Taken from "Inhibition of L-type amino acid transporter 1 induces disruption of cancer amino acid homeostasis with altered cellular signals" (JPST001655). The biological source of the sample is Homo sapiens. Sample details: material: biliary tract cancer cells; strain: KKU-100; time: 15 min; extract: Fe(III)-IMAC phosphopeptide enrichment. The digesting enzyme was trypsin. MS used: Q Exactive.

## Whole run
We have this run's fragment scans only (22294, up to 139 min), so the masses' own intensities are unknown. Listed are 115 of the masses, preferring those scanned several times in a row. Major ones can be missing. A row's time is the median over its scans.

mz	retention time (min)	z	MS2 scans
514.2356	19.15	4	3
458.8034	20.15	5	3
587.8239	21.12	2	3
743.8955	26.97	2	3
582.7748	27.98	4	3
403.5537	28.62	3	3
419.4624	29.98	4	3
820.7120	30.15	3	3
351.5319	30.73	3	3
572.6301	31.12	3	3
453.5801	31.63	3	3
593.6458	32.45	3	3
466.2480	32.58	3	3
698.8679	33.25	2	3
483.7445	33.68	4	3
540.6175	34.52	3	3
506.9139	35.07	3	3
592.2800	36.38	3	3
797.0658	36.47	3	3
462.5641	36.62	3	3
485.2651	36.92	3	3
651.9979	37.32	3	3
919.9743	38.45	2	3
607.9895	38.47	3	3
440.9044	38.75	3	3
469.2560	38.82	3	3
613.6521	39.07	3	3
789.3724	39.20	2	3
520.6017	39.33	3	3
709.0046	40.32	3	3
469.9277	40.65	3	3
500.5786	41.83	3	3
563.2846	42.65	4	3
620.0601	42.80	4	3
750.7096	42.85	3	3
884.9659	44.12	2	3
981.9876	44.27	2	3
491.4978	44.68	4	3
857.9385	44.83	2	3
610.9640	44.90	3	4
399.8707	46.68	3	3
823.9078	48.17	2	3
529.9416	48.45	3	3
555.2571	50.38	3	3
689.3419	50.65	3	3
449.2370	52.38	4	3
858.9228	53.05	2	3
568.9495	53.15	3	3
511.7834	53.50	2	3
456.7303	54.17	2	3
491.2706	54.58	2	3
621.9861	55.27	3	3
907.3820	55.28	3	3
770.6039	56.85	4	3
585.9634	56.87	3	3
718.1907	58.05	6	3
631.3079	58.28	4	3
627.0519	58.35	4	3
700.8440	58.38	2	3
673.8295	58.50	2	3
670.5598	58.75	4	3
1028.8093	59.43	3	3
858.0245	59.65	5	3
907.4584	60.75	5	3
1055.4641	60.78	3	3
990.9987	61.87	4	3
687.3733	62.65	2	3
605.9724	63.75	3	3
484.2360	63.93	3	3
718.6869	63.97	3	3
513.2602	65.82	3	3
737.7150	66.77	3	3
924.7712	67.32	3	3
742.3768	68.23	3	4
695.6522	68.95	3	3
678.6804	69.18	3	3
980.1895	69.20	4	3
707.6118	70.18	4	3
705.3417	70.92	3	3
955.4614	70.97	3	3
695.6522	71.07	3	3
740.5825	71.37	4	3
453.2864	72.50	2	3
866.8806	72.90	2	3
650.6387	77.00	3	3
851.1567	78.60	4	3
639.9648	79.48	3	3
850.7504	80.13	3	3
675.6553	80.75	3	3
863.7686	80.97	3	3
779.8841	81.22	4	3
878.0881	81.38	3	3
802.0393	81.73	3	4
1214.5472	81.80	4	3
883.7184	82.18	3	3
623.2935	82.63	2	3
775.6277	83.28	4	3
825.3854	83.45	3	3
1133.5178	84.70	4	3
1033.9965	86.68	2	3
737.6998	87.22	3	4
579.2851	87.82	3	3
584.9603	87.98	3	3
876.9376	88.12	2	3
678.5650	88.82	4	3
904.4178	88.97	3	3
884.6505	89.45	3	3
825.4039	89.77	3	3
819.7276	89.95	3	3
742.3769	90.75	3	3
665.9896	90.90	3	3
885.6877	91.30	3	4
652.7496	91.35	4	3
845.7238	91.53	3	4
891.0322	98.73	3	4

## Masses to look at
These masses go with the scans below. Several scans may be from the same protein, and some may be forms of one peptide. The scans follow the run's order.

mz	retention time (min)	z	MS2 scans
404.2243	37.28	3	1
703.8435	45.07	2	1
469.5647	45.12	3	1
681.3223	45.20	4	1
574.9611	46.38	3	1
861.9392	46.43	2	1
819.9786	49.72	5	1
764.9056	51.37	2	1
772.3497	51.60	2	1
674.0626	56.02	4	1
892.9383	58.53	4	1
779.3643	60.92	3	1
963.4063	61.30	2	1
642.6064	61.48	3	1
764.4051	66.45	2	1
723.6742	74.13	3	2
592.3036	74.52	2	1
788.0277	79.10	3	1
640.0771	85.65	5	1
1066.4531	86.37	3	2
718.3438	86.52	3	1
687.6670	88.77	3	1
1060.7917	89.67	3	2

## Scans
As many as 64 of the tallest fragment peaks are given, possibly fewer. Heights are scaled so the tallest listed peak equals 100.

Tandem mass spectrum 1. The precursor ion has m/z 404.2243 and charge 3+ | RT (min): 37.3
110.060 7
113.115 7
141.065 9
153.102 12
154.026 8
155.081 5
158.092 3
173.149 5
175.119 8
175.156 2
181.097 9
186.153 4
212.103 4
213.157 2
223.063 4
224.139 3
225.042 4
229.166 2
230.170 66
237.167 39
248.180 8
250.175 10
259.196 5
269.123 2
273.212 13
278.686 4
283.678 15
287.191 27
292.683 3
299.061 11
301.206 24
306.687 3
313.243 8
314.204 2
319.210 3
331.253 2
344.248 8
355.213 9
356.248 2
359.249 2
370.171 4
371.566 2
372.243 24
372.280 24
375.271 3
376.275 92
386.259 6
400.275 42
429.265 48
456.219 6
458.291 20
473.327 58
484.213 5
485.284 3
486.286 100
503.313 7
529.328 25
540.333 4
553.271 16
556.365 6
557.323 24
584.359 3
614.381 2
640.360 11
Fragment ions: 376.275 is y(1), 473.327 is y(2), 237.167 is y(2)++, 301.206 is b(1), 372.243 is b(2), 429.265 is b(3), 486.286 is b(4), 557.323 is b(5), 359.249 is y(1)-NH3, 556.365 is y(3)-H3PO4, 278.686 is y(3)-H3PO4++, 314.204 is y(4)-H3PO4++, 640.360 is b(6)-H3PO4, 273.212 is a(1), 344.248 is a(2), 458.291 is a(4), 529.328 is a(5), 371.566 is precursor-H3PO4+++, 230.170 is tag ion
Sequences that fit:
#1 (tmt)-AAGGAT(ph)PK(tmt): 0.99

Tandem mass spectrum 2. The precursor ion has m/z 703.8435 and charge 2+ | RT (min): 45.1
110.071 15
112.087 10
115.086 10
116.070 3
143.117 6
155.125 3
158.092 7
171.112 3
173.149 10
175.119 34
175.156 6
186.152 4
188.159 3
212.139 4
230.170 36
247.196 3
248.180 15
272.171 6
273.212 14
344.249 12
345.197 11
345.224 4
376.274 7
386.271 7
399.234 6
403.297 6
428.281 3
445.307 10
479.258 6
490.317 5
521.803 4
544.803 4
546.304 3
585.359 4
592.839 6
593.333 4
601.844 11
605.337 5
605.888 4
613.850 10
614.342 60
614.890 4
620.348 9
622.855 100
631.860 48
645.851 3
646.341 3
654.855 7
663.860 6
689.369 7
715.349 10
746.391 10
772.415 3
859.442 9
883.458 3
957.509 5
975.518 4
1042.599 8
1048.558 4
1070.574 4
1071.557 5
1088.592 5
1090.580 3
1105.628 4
Fragment ions: 175.119 is y(1), 345.224 is y(3), 386.271 is b(1), 620.348 is b(3), 158.092 is y(1)-NH3, 345.197 is y(6)-H3PO4++, 689.369 is b(4)-H3PO4, 445.307 is a(2), 654.855 is precursor-H3PO4++, 112.087 is imm R-NH3, 230.170 is tag ion
Sequences that fit:
#1 (tmt)-RSM(ox)S(ph)FQGIR: 0.75
#2 (tmt)-RS(ph)M(ox)SFQGIR: 0.15
Positional isomers that this scan does not fully resolve.

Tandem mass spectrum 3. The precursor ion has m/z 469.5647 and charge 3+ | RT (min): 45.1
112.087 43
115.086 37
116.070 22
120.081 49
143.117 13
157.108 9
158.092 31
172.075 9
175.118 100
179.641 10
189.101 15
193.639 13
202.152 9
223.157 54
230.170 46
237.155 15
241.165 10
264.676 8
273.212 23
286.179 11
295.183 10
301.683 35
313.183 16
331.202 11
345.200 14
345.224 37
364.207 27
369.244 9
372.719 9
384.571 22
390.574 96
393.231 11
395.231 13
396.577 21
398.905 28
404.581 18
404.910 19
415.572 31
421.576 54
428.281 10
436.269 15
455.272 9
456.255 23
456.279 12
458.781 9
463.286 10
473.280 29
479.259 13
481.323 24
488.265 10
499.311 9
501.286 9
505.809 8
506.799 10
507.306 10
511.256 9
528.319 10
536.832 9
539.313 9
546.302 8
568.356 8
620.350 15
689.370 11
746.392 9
Fragment ions: 175.118 is y(1), 345.224 is y(3), 473.280 is y(4), 193.639 is b(1)++, 237.155 is b(2)++, 157.108 is y(1)-H2O, 158.092 is y(1)-NH3, 455.272 is y(4)-H2O, 456.255 is y(4)-NH3, 456.279 is b(2)-NH3, 511.256 is b(7)-H3PO4++, 112.087 is imm R-NH3, 120.081 is imm F, 230.170 is tag ion
Sequences that fit:
#1 (tmt)-RSM(ox)S(ph)FQGIR: 0.98

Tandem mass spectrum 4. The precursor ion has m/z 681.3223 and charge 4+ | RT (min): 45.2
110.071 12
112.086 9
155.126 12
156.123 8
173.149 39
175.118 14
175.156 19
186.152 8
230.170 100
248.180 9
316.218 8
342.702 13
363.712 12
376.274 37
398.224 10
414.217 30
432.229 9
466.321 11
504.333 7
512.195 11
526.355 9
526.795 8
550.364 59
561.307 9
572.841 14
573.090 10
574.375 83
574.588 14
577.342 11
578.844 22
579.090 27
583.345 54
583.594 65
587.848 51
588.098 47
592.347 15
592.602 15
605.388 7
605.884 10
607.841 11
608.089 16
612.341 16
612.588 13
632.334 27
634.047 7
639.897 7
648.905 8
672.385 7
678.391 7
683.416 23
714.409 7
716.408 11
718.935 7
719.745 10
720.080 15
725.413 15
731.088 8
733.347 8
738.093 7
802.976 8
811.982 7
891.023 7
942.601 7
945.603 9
Fragment ions: 376.274 is y(1), 574.375 is y(3), 466.321 is y(4)++, 550.364 is y(6)++, 512.195 is b(2), 605.388 is y(7)-H2O++, 605.884 is y(7)-NH3++, 648.905 is y(8)-H3PO4++, 414.217 is b(2)-H3PO4, 363.712 is b(4)-H3PO4++, 526.355 is int. PAK(tmt), 112.086 is imm R-NH3, 230.170 is tag ion
Sequences that fit:
#1 (tmt)-S(ph)DRRS(ph)VAS(ph)S(ph)QPAK(tmt)PTK(tmt): 0.85

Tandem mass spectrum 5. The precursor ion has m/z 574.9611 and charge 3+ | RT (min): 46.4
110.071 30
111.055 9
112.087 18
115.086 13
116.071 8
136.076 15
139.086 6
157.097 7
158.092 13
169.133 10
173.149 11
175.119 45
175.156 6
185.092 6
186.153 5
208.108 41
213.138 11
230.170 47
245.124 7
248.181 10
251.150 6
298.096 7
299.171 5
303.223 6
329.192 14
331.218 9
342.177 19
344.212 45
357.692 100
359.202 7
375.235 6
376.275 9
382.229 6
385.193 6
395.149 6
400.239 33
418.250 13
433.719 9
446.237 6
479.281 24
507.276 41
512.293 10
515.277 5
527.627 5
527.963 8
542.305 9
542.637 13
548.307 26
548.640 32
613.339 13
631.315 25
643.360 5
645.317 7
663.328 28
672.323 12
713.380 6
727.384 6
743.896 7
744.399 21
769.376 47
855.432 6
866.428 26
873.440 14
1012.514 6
Fragment ions: 175.119 is y(1), 359.202 is y(3), 446.237 is y(4), 631.315 is y(6), 744.399 is y(7), 873.440 is y(8), 515.277 is y(9)++, 613.339 is y(11)++, 331.218 is b(1), 158.092 is y(1)-NH3, 245.124 is y(2)-NH3, 342.177 is y(3)-NH3, 855.432 is y(8)-H2O, 1012.514 is y(9)-NH3, 400.239 is b(2)-H3PO4, 303.223 is a(1), 542.305 is precursor-H3PO4+++, 299.171 is int. IGQ, 112.087 is imm R-NH3, 230.170 is tag ion, 542.637 is precursor-H3PO4+++ isotope
Sequences that fit:
#1 (tmt)-TS(ph)PVREIGQSPSR: 0.98

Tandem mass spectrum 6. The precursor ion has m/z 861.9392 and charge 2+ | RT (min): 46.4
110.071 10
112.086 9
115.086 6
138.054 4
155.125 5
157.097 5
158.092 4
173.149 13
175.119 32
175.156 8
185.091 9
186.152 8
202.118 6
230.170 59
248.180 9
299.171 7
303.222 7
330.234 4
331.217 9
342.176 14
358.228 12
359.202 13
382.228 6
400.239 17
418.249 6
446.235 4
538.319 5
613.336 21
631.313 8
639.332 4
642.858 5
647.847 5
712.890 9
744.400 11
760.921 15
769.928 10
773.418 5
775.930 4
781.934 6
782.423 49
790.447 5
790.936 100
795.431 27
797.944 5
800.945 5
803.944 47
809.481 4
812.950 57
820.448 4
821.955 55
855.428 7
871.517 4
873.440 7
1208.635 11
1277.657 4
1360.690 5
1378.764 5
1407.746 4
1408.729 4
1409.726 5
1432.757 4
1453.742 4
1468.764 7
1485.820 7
The same neutral mass as scan 5, at another charge and at about the same time. Recurring here: that scan's b(1), y(1), y(3), y(4), y(6), y(7), y(8) and y(11)++.
Fragment ions: 175.119 is y(1), 359.202 is y(3), 446.235 is y(4), 631.313 is y(6), 744.400 is y(7), 873.440 is y(8), 613.336 is y(11)++, 331.217 is b(1), 639.332 is b(9)++, 158.092 is y(1)-NH3, 342.176 is y(3)-NH3, 855.428 is y(8)-H2O, 1208.635 is y(11)-NH3, 647.847 is y(12)-H3PO4++, 400.239 is b(2)-H3PO4, 303.222 is a(1), 812.950 is precursor-H3PO4++, 299.171 is int. IGQ, 112.086 is imm R-NH3, 230.170 is tag ion
Sequences that fit:
#1 (tmt)-TS(ph)PVREIGQSPSR: 0.99

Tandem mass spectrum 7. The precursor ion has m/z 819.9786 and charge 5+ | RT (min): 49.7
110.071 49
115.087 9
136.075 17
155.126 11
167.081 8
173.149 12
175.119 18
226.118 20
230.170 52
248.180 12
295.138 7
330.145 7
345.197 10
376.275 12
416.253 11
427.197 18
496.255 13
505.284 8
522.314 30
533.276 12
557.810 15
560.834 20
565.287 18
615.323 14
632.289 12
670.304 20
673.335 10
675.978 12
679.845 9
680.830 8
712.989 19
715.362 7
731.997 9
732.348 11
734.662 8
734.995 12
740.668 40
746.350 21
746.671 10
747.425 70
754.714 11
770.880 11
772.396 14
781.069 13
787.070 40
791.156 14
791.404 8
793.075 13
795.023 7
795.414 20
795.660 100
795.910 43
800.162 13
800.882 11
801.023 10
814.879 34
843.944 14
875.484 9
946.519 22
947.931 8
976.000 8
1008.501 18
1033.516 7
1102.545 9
Fragment ions: 175.119 is y(1), 522.314 is y(4), 747.425 is y(6), 875.484 is y(7), 946.519 is y(8), 533.276 is b(3), 565.287 is b(8)++, 680.830 is b(11)++, 746.350 is b(12)++, 814.879 is b(13)++, 947.931 is b(15)++, 632.289 is b(15)+++, 670.304 is b(16)+++, 712.989 is b(17)+++, 746.671 is b(18)+++, 801.023 is b(19)+++, 505.284 is a(3), 110.071 is imm H, 136.075 is imm Y, 230.170 is tag ion
Sequences that fit:
#1 (tmt)-SSEPVREDSSGMHHENQTYPPY(ph)SPQAQPQPIHR: 0.45
#2 (tmt)-SSEPVREDSSGMHHENQTY(ph)PPYSPQAQPQPIHR: 0.40
Positional isomers that this scan does not fully resolve.

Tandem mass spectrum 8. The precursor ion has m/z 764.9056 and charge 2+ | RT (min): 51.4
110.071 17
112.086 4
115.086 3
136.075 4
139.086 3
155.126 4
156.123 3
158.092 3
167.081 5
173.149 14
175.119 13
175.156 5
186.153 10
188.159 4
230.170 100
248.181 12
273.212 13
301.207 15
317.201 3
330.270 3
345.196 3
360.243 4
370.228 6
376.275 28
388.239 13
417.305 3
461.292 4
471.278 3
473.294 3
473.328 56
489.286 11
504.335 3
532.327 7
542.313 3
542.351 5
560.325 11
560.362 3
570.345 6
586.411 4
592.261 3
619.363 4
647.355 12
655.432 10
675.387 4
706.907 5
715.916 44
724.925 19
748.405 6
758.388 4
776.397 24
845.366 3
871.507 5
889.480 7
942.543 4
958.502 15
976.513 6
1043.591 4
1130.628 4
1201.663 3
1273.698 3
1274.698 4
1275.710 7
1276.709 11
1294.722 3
Fragment ions: 376.275 is y(1), 473.328 is y(2), 473.294 is b(3), 560.325 is b(4), 647.355 is b(5), 542.313 is b(4)-H2O, 532.327 is a(4), 619.363 is a(5), 230.170 is tag ion
Sequences that fit:
#1 (tmt)-GVSSSFDM(ox)PK(tmt): 0.55

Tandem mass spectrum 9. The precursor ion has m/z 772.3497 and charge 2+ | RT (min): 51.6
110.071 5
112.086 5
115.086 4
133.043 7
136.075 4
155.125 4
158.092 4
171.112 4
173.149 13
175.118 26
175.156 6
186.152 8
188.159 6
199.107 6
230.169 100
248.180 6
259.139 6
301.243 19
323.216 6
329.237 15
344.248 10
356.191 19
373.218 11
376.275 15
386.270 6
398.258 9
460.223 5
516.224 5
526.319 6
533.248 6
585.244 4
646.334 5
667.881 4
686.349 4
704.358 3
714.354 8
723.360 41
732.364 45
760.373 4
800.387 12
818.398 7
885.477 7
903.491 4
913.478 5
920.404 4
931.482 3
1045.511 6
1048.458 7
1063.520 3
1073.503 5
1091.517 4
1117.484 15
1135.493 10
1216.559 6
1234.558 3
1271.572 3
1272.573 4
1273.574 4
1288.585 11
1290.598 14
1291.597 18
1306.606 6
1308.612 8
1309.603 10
Fragment ions: 175.118 is y(1), 373.218 is y(3), 533.248 is y(4), 646.334 is y(5), 760.373 is y(6), 920.404 is y(7), 1048.458 is y(8), 329.237 is b(1), 158.092 is y(1)-NH3, 259.139 is y(2)-NH3, 356.191 is y(3)-NH3, 516.224 is y(4)-NH3, 1117.484 is y(9)-H3PO4, 398.258 is b(2)-H3PO4, 526.319 is b(3)-H3PO4, 686.349 is b(4)-H3PO4, 800.387 is b(5)-H3PO4, 913.478 is b(6)-H3PO4, 1073.503 is b(7)-H3PO4, 301.243 is a(1), 723.360 is precursor-H3PO4++, 112.086 is imm R-NH3, 133.043 is imm C(cam), 230.169 is tag ion
Sequences that fit:
#1 (tmt)-VS(ph)QC(cam)NLC(cam)PTR: 0.99

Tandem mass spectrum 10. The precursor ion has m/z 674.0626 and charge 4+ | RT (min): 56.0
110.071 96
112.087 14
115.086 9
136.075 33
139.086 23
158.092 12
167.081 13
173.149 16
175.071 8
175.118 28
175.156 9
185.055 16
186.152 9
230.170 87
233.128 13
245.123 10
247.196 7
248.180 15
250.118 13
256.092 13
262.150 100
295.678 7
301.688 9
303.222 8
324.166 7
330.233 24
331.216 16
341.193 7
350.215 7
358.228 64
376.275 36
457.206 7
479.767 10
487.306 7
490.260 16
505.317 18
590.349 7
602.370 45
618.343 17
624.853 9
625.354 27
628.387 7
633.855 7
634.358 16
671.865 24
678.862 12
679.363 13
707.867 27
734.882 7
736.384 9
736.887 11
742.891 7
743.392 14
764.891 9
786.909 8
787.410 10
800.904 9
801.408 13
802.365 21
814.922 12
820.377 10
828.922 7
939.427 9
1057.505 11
Fragment ions: 175.118 is y(1), 262.150 is y(2), 490.260 is y(4), 358.228 is b(1), 618.343 is b(3), 479.767 is b(6)++, 707.867 is b(10)++, 764.891 is b(11)++, 828.922 is b(12)++, 158.092 is y(1)-NH3, 245.123 is y(2)-NH3, 802.365 is y(7)-H3PO4, 939.427 is y(8)-H3PO4, 330.233 is a(1), 590.349 is a(3), 341.193 is int. PSR, 457.206 is int. PPFD, 110.071 is imm H, 112.087 is imm R-NH3, 136.075 is imm Y, 230.170 is tag ion
Sequences that fit:
#1 (tmt)-QPYPSRPPFDNQHS(ph)QDLDSR: 0.99

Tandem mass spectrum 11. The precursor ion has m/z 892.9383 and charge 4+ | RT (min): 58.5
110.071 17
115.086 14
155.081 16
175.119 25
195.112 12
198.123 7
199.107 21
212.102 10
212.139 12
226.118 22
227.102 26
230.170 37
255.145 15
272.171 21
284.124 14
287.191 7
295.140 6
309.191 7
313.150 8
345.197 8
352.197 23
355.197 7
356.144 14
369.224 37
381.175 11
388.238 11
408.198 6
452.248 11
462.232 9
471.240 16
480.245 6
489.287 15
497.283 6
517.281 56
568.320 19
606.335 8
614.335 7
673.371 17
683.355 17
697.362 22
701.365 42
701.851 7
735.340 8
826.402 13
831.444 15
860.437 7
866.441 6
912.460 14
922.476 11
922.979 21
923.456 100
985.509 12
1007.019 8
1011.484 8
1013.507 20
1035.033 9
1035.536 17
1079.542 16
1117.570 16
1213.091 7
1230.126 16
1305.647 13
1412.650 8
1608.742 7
Fragment ions: 175.119 is y(1), 272.171 is y(2), 369.224 is y(3), 497.283 is y(4), 568.320 is y(5), 697.362 is y(6), 826.402 is y(7), 923.456 is y(8), 462.232 is y(8)++, 1079.542 is y(10), 1305.647 is y(12), 701.851 is y(13)++, 287.191 is b(1), 388.238 is b(2), 517.281 is b(3), 614.335 is b(4), 701.365 is b(5), 912.460 is b(8), 1013.507 is b(9), 255.145 is y(2)-NH3, 352.197 is y(3)-NH3, 683.355 is b(5)-H2O, 922.476 is b(17)-H3PO4++, 1011.484 is b(18)-NH3++, 1035.033 is b(20)-H3PO4++, 489.287 is a(3), 673.371 is a(5), 985.509 is a(9), 155.081 is int. PG, 195.112 is int. PP, 198.123 is int. PQ-CO, 199.107 is int. TP, 212.102 is int. PGG, 226.118 is int. PQ, 227.102 is int. EP, 284.124 is int. PEG, 295.140 is int. QPS-H2O, 313.150 is int. QPS, 356.144 is int. PEE, 381.175 is int. GPPE, 480.245 is int. PPEGV, 230.170 is tag ion, 922.979 is b(17)-H3PO4++ isotope, 1035.536 is b(20)-H3PO4++ isotope
Sequences that fit:
#1 (tmt)-GTEPSPGGTPQPSRPVS(ph)PAGPPEGVPEEAQPPR: 0.70
#2 (tmt)-GTEPSPGGTPQPS(ph)RPVSPAGPPEGVPEEAQPPR: 0.25
Positional isomers that this scan does not fully resolve.

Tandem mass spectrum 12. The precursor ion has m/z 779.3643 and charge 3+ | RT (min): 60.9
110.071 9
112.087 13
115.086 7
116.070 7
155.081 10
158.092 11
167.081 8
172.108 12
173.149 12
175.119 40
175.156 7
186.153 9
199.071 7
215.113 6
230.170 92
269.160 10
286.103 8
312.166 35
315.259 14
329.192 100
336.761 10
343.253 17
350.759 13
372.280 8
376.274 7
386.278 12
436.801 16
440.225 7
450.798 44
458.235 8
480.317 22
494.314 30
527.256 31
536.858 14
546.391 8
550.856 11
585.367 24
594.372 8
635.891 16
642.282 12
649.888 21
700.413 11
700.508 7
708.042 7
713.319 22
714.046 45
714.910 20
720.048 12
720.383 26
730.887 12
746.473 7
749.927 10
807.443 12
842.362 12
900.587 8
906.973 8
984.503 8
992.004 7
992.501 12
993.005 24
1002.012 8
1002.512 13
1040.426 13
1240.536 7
Fragment ions: 175.119 is y(1), 329.192 is y(3), 458.235 is y(4), 343.253 is b(1), 700.508 is b(2), 350.759 is b(2)++, 386.278 is b(3)++, 900.587 is b(4), 450.798 is b(4)++, 494.314 is b(5)++, 550.856 is b(6)++, 158.092 is y(1)-NH3, 215.113 is y(2)-NH3, 312.166 is y(3)-NH3, 440.225 is y(4)-H2O, 527.256 is y(5)-H3PO4, 642.282 is y(6)-H3PO4, 713.319 is y(7)-H3PO4, 842.362 is y(8)-H3PO4, 585.367 is b(7)-H3PO4++, 649.888 is b(8)-H3PO4++, 749.927 is b(10)-H3PO4++, 807.443 is b(11)-H3PO4++, 315.259 is a(1), 155.081 is int. PG, 112.087 is imm R-NH3, 230.170 is tag ion
Sequences that fit:
#1 (tmt)-LK(tmt)AESIS(ph)EEADS(ph)EPGR: 0.99

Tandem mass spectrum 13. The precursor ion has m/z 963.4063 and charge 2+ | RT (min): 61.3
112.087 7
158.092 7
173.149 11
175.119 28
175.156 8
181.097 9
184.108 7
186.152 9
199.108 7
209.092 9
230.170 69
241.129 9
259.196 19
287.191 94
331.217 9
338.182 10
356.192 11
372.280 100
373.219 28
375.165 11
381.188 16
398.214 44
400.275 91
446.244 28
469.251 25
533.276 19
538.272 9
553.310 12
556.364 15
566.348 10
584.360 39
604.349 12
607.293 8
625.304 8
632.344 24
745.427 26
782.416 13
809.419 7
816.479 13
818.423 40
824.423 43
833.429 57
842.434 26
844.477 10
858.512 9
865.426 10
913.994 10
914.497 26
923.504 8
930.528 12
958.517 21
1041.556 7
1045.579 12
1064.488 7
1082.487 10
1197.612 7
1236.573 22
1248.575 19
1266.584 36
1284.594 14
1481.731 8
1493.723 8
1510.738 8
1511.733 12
Fragment ions: 175.119 is y(1), 287.191 is b(1), 400.275 is b(2), 584.360 is b(4), 844.477 is b(6), 958.517 is b(7), 158.092 is y(1)-NH3, 398.214 is y(4)-H3PO4, 469.251 is y(5)-H3PO4, 566.348 is b(4)-H2O, 1041.556 is b(8)-CH4SO, 259.196 is a(1), 372.280 is a(2), 556.364 is a(4), 816.479 is a(6), 930.528 is a(7), 375.165 is int. PYN, 112.087 is imm R-NH3, 230.170 is tag ion
Sequences that fit:
#1 (tmt)-GLPSPYNM(ox)SS(ph)APGS(ph)R: 0.55
#2 (tmt)-GLPSPYNM(ox)S(ph)SAPGS(ph)R: 0.45
Positional isomers that this scan does not fully resolve.

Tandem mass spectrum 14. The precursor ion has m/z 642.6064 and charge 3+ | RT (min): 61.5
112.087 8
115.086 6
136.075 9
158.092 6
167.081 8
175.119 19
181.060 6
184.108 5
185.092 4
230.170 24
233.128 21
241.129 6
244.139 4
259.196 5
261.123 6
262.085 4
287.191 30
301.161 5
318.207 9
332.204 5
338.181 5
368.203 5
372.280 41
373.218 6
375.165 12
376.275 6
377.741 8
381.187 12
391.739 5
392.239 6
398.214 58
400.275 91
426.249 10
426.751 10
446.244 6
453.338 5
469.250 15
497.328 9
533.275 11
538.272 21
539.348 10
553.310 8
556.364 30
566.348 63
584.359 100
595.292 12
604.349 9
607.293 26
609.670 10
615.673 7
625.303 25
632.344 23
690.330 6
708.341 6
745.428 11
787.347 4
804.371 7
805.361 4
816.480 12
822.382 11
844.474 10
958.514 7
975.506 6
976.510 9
Fragment ions: 175.119 is y(1), 287.191 is b(1), 400.275 is b(2), 497.328 is b(3), 584.359 is b(4), 844.474 is b(6), 958.514 is b(7), 158.092 is y(1)-NH3, 244.139 is y(2)-H3PO4, 301.161 is y(3)-H3PO4, 398.214 is y(4)-H3PO4, 469.250 is y(5)-H3PO4, 566.348 is b(4)-H2O, 259.196 is a(1), 372.280 is a(2), 556.364 is a(4), 816.480 is a(6), 167.081 is int. PS-H2O, 185.092 is int. PS, 233.128 is int. PY-CO, 261.123 is int. PY, 262.085 is int. NM(ox), 375.165 is int. PYN, 112.087 is imm R-NH3, 136.075 is imm Y, 230.170 is tag ion
Sequences that fit:
#1 (tmt)-GLPSPYNM(ox)SS(ph)APGS(ph)R: 0.60
#2 (tmt)-GLPSPYNM(ox)S(ph)SAPGS(ph)R: 0.35
Positional isomers that this scan does not fully resolve.

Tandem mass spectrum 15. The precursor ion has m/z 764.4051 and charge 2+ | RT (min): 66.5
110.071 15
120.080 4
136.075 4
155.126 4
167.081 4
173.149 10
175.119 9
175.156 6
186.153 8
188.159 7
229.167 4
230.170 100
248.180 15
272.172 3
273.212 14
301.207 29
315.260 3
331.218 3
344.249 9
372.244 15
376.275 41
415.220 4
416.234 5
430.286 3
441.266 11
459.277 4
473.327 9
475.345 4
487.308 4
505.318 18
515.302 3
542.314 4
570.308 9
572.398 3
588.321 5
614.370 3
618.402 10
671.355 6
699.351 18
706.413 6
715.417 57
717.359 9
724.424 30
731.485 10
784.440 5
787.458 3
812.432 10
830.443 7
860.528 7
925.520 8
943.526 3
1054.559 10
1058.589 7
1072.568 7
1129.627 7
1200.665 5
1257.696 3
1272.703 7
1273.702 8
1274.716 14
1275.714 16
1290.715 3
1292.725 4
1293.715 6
Fragment ions: 376.275 is y(1), 505.318 is y(2), 618.402 is y(3), 731.485 is y(4), 860.528 is y(5), 301.207 is b(1), 372.244 is b(2), 487.308 is y(2)-H2O, 1058.589 is y(7)-H3PO4, 1129.627 is y(8)-H3PO4, 441.266 is b(3)-H3PO4, 570.308 is b(4)-H3PO4, 699.351 is b(5)-H3PO4, 812.432 is b(6)-H3PO4, 925.520 is b(7)-H3PO4, 1054.559 is b(8)-H3PO4, 273.212 is a(1), 344.249 is a(2), 715.417 is precursor-H3PO4++, 230.170 is tag ion
Sequences that fit:
#1 (tmt)-AAS(ph)EELLEK(tmt): 0.99

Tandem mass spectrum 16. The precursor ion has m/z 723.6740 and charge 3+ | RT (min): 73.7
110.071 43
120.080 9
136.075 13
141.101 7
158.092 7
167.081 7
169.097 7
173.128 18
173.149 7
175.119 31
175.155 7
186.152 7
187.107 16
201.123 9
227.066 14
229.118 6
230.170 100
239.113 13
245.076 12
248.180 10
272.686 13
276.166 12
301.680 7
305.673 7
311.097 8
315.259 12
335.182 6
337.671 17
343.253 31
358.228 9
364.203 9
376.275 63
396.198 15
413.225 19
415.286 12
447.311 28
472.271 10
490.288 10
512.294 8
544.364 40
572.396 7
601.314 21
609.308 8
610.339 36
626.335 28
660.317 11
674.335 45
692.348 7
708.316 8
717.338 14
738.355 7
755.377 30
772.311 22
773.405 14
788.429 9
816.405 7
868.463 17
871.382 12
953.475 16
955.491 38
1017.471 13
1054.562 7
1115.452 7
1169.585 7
Fragment ions: 175.119 is y(1), 276.166 is y(2), 413.225 is y(3), 512.294 is y(4), 626.335 is y(5), 755.377 is y(6), 868.463 is y(7), 955.491 is y(8), 1054.562 is y(9), 1169.585 is y(10), 343.253 is b(1), 490.288 is b(2), 772.311 is b(4), 871.382 is b(5), 1115.452 is b(7), 158.092 is y(1)-NH3, 396.198 is y(3)-NH3, 609.308 is y(5)-NH3, 738.355 is y(6)-NH3, 674.335 is b(4)-H3PO4, 708.316 is b(4)-CH4SO, 773.405 is b(5)-H3PO4, 1017.471 is b(7)-H3PO4, 315.259 is a(1), 169.097 is int. VS-H2O, 173.128 is int. SL-CO, 187.107 is int. VS, 201.123 is int. SL, 227.066 is int. ED-H2O, 229.118 is int. VE, 239.113 is int. HT, 245.076 is int. ED, 110.071 is imm H, 230.170 is tag ion
Sequences that fit:
#1 (tmt)-LM(ox)S(ph)DVEDVSLENVHTR: 0.99

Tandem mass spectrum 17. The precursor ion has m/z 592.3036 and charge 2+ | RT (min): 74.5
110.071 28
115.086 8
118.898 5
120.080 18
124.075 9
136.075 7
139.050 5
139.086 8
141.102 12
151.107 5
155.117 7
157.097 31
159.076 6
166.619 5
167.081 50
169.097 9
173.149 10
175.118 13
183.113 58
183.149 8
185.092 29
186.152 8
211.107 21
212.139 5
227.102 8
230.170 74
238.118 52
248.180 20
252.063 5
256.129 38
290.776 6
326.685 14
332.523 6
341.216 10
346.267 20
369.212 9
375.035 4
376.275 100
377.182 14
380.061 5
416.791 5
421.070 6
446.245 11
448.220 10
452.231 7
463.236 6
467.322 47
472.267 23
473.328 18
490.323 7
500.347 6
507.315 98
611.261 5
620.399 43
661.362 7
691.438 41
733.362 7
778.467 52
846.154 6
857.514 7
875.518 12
Fragment ions: 376.275 is y(1), 507.315 is y(2), 620.399 is y(3), 691.438 is y(4), 778.467 is y(5), 875.518 is y(6), 857.514 is y(6)-H2O, 211.107 is b(2)-H3PO4, 238.118 is int. PSA-H2O, 256.129 is int. PSA, 369.212 is int. PSAL, 230.170 is tag ion
Sequences that fit:
#1 (ac)-S(ph)VPSALMK(tmt): 0.99

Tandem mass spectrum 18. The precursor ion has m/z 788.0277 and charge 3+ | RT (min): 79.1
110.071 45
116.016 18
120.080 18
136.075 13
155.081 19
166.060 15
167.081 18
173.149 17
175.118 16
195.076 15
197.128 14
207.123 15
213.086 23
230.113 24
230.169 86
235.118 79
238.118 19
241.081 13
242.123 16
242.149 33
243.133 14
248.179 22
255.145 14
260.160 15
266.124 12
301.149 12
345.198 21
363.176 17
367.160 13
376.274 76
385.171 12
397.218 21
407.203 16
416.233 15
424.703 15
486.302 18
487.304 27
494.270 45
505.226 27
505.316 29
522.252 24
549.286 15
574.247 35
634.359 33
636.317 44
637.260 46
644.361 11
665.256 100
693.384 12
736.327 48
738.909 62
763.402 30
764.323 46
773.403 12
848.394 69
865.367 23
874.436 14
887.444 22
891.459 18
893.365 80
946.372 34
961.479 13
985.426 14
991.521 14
Fragment ions: 260.160 is y(2), 397.218 is y(3), 494.270 is y(4), 345.198 is b(1), 505.226 is b(2), 665.256 is b(3), 764.323 is b(4), 893.365 is b(5), 242.149 is y(2)-H2O, 243.133 is y(2)-NH3, 637.260 is a(3), 736.327 is a(4), 865.367 is a(5), 363.176 is int. PHQ, 385.171 is int. EPGT, 110.071 is imm H, 230.169 is tag ion
Sequences that fit:
#1 (tmt)-DC(cam)C(cam)VEPGTELS(ph)PTLPHQL: 0.50
#2 (tmt)-DC(cam)C(cam)VEPGT(ph)ELSPTLPHQL: 0.20
#3 (tmt)-DC(cam)C(cam)VEPGTELSPT(ph)LPHQL: 0.20
Positional isomers that this scan does not fully resolve.

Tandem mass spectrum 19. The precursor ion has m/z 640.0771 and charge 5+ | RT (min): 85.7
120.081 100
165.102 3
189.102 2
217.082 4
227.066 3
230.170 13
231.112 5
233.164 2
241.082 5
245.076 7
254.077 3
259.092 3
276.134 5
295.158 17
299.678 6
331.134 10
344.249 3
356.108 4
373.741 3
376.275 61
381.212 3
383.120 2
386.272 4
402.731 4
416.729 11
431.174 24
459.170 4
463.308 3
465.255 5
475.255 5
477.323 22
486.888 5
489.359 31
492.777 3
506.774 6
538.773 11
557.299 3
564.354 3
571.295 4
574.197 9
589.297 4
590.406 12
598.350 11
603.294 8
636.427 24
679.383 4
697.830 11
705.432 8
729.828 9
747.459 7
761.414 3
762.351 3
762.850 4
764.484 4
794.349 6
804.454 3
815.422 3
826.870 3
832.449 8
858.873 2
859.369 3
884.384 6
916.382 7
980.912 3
Fragment ions: 376.275 is y(1), 489.359 is y(2), 636.427 is y(3), 764.484 is y(4), 386.272 is b(1), 598.350 is b(3), 299.678 is b(3)++, 761.414 is b(4), 381.212 is b(4)++, 832.449 is b(5), 416.729 is b(5)++, 465.255 is b(6)++, 538.773 is b(7)++, 603.294 is b(8)++, 747.459 is y(4)-NH3, 815.422 is b(5)-NH3, 804.454 is a(5), 217.082 is int. DE-CO, 227.066 is int. DE-H2O, 241.082 is int. EE-H2O, 245.076 is int. DE, 259.092 is int. EE, 276.134 is int. FQ, 120.081 is imm F, 230.170 is tag ion
Sequences that fit:
#1 (tmt)-RPDYAPM(ox)ES(ph)S(ph)DEEDEEFQFIK(tmt): 0.99

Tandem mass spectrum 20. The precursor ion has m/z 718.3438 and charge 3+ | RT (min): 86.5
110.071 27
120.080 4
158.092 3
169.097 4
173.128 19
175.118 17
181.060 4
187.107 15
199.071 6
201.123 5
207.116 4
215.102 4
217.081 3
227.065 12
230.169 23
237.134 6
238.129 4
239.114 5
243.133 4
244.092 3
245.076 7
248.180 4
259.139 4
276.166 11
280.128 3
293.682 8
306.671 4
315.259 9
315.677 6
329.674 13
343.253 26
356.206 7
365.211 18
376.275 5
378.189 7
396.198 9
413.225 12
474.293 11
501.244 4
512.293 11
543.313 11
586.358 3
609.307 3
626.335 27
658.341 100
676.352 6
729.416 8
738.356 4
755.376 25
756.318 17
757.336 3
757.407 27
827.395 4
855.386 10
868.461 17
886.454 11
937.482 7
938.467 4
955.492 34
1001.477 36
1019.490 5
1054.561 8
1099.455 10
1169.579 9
Relative to scan 16, this peptide measures about 15.99 Da lighter. Shared peaks include that scan's y(3), y(4), y(5), y(6), y(7), y(8), y(9) and y(10). Shifted by that mass: that scan's b(2) to 474.293, b(4) to 756.318, b(5) to 855.386, b(7) to 1099.455.
Fragment ions: 175.118 is y(1), 276.166 is y(2), 413.225 is y(3), 207.116 is y(3)++, 512.293 is y(4), 626.335 is y(5), 755.376 is y(6), 378.189 is y(6)++, 868.461 is y(7), 955.492 is y(8), 1054.561 is y(9), 1169.579 is y(10), 343.253 is b(1), 474.293 is b(2), 756.318 is b(4), 855.386 is b(5), 1099.455 is b(7), 158.092 is y(1)-NH3, 259.139 is y(2)-NH3, 396.198 is y(3)-NH3, 609.307 is y(5)-NH3, 738.356 is y(6)-NH3, 937.482 is y(8)-H2O, 938.467 is y(8)-NH3, 543.313 is b(3)-H3PO4, 658.341 is b(4)-H3PO4, 757.407 is b(5)-H3PO4, 886.454 is b(6)-H3PO4, 1001.477 is b(7)-H3PO4, 315.259 is a(1), 827.395 is a(5), 169.097 is int. VS-H2O, 173.128 is int. SL-CO, 187.107 is int. VS, 201.123 is int. SL, 215.102 is int. DV, 217.081 is int. ED-CO, 227.065 is int. ED-H2O, 237.134 is int. VH, 239.114 is int. HT, 243.133 is int. LE, 244.092 is int. EN, 245.076 is int. ED, 110.071 is imm H, 230.169 is tag ion
Sequences that fit:
#1 (tmt)-LMS(ph)DVEDVSLENVHTR: 0.99

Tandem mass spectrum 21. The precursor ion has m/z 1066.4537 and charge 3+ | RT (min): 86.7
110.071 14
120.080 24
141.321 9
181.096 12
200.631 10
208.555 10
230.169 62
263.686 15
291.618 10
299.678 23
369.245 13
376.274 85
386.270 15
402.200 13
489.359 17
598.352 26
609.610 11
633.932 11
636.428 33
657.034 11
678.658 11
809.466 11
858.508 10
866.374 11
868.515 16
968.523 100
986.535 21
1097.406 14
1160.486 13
Fragment ions: 376.274 is y(1), 489.359 is y(2), 636.428 is y(3), 386.270 is b(1), 598.352 is b(3), 299.678 is b(3)++, 120.080 is imm F, 230.169 is tag ion
Sequences that fit:
#1 (tmt)-RPDYAPM(ox)ES(ph)S(ph)DEEDEEFQFIK(tmt) at M+1: 0.50
#2 (tmt)-RPDY(ph)APM(ox)ESS(ph)DEEDEEFQFIK(tmt) at M+1: 0.20
#3 (tmt)-RPDY(ph)APM(ox)ES(ph)SDEEDEEFQFIK(tmt) at M+1: 0.15
Positional isomers that this scan does not fully resolve.

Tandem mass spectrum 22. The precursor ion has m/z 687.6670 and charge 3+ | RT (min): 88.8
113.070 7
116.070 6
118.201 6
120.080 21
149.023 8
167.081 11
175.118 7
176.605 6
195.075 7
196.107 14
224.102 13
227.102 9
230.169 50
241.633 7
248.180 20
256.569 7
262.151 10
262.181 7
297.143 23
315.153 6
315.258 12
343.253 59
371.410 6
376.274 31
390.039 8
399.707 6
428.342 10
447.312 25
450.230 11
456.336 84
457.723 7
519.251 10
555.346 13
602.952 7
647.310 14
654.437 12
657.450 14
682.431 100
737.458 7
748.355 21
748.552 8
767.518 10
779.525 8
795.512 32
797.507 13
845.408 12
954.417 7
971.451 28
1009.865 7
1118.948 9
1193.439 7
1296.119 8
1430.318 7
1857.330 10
Fragment ions: 175.118 is y(1), 262.151 is y(2), 450.230 is y(4), 343.253 is b(1), 456.336 is b(2), 682.431 is b(4), 795.512 is b(5), 519.251 is y(5)-H3PO4, 647.310 is y(6)-H3PO4, 748.355 is y(7)-H3PO4, 845.408 is y(8)-H3PO4, 315.258 is a(1), 428.342 is a(2), 654.437 is a(4), 767.518 is a(5), 227.102 is int. PE, 230.169 is tag ion
Sequences that fit:
#1 (tmt)-IIPELVGS(ph)PTQS(ph)TSSR: 0.90

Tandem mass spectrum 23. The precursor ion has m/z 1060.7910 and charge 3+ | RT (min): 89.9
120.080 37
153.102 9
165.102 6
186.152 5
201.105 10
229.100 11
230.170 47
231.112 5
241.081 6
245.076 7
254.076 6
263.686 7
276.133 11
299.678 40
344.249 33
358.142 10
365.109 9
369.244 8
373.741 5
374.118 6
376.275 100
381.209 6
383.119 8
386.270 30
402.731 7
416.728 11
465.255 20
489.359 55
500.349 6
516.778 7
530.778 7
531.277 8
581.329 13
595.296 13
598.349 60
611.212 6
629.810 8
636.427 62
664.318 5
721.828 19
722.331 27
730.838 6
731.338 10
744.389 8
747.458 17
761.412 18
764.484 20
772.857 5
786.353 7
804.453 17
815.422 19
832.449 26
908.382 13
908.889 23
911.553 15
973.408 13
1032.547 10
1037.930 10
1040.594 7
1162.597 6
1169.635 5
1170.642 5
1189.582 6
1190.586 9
Against scan 19, the neutral mass is about 16.00 Da lighter. The peaks in common include scan 19's b(4)++, b(5), b(5)++, b(6)++, y(1), y(2), y(3) and y(4). Moved by the same mass, divided by the ion's charge: that scan's b(7)++ to 530.778, b(8)++ to 595.296.
Fragment ions: 376.275 is y(1), 489.359 is y(2), 636.427 is y(3), 764.484 is y(4), 911.553 is y(5), 1040.594 is y(6), 1169.635 is y(7), 386.270 is b(1), 598.349 is b(3), 299.678 is b(3)++, 761.412 is b(4), 381.209 is b(4)++, 832.449 is b(5), 416.728 is b(5)++, 465.255 is b(6)++, 530.778 is b(7)++, 1189.582 is b(8), 595.296 is b(8)++, 747.458 is y(4)-NH3, 744.389 is b(4)-NH3, 815.422 is b(5)-NH3, 629.810 is b(9)-H3PO4++, 804.453 is a(5), 201.105 is int. PM-CO, 229.100 is int. PM, 245.076 is int. DE, 276.133 is int. FQ, 358.142 is int. PME, 374.118 is int. DEE, 120.080 is imm F, 230.170 is tag ion, 531.277 is b(7)++ isotope, 1170.642 is y(7) isotope, 1190.586 is b(8) isotope
Sequences that fit:
#1 (tmt)-RPDYAPMES(ph)S(ph)DEEDEEFQFIK(tmt): 0.99

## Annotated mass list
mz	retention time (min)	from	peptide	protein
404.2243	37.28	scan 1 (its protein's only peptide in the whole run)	(tmt)-AAGGAT(ph)PK(tmt)	H1-2 (rests on one peptide)
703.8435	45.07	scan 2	(tmt)-RSM(ox)S(ph)FQGIR (site uncertain)	DSP
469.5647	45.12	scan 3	(tmt)-RSM(ox)S(ph)FQGIR	DSP
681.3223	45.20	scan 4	(tmt)-S(ph)DRRS(ph)VAS(ph)S(ph)QPAK(tmt)PTK(tmt)	TJP1
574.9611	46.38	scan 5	(tmt)-TS(ph)PVREIGQSPSR	FGD6
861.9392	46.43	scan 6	(tmt)-TS(ph)PVREIGQSPSR	FGD6
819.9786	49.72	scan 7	(tmt)-SSEPVREDSSGMHHENQTYPPY(ph)SPQAQPQPIHR (site uncertain)	TJP1
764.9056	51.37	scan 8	(tmt)-GVSSSFDM(ox)PK(tmt) (uncertain)	FGD6, if the peptide is right
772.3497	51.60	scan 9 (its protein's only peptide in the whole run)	(tmt)-VS(ph)QC(cam)NLC(cam)PTR	SPATS2L (rests on one peptide)
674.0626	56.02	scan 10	(tmt)-QPYPSRPPFDNQHS(ph)QDLDSR	TJP1
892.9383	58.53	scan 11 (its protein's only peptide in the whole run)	(tmt)-GTEPSPGGTPQPSRPVS(ph)PAGPPEGVPEEAQPPR (site uncertain)	BCL7C (rests on one peptide)
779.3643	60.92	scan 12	(tmt)-LK(tmt)AESIS(ph)EEADS(ph)EPGR	BRWD1
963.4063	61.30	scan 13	(tmt)-GLPSPYNM(ox)SS(ph)APGS(ph)R (site uncertain)	DSP
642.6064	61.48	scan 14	(tmt)-GLPSPYNM(ox)SS(ph)APGS(ph)R (site uncertain)	DSP
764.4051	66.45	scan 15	(tmt)-AAS(ph)EELLEK(tmt)	FGD6
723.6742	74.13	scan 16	(tmt)-LM(ox)S(ph)DVEDVSLENVHTR	BRWD1
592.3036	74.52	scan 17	(ac)-S(ph)VPSALMK(tmt)	MFAP1
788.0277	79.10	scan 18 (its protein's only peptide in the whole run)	(tmt)-DC(cam)C(cam)VEPGTELS(ph)PTLPHQL (site uncertain)	CAMK1 (rests on one peptide)
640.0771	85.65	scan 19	(tmt)-RPDYAPM(ox)ES(ph)S(ph)DEEDEEFQFIK(tmt)	MFAP1
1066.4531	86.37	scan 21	(tmt)-RPDYAPM(ox)ES(ph)S(ph)DEEDEEFQFIK(tmt) at M+1 (site uncertain)	MFAP1
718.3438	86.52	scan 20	(tmt)-LMS(ph)DVEDVSLENVHTR	BRWD1
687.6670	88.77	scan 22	(tmt)-IIPELVGS(ph)PTQS(ph)TSSR	BRWD1
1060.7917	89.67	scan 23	(tmt)-RPDYAPMES(ph)S(ph)DEEDEEFQFIK(tmt)	MFAP1

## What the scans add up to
- Scans 2, 3, 13 and 14: 2 peptides of Desmoplakin (DSP, P15924). These scans cover residues 2206-2214 and 2812-2826 of its 2871 residues.
- Scans 4, 7 and 10: 3 peptides of Tight junction protein 1 (TJP1, Q07157). These scans cover residues 171-186, 877-909 and 1098-1117 of its 1748 residues.
- Scans 5, 6 and 15: 2 peptides of FYVE, RhoGEF and PH domain-containing protein 6 (FGD6, Q6ZV73). These scans cover residues 61-73 and 513-521 of its 1430 residues. Scan 8 may belong here too.
- Scans 12, 16, 20 and 22: 3 peptides of Bromodomain and WD repeat-containing protein 1 (BRWD1, Q9NSI6). These scans cover residues 1468-1483, 1782-1797 and 1941-1956 of its 2320 residues.
- Scans 17, 19, 21 and 23: 2 peptides of Microfibrillar-associated protein 1 (MFAP1, P55081). These scans cover residues 2-9 and 44-64 of its 439 residues.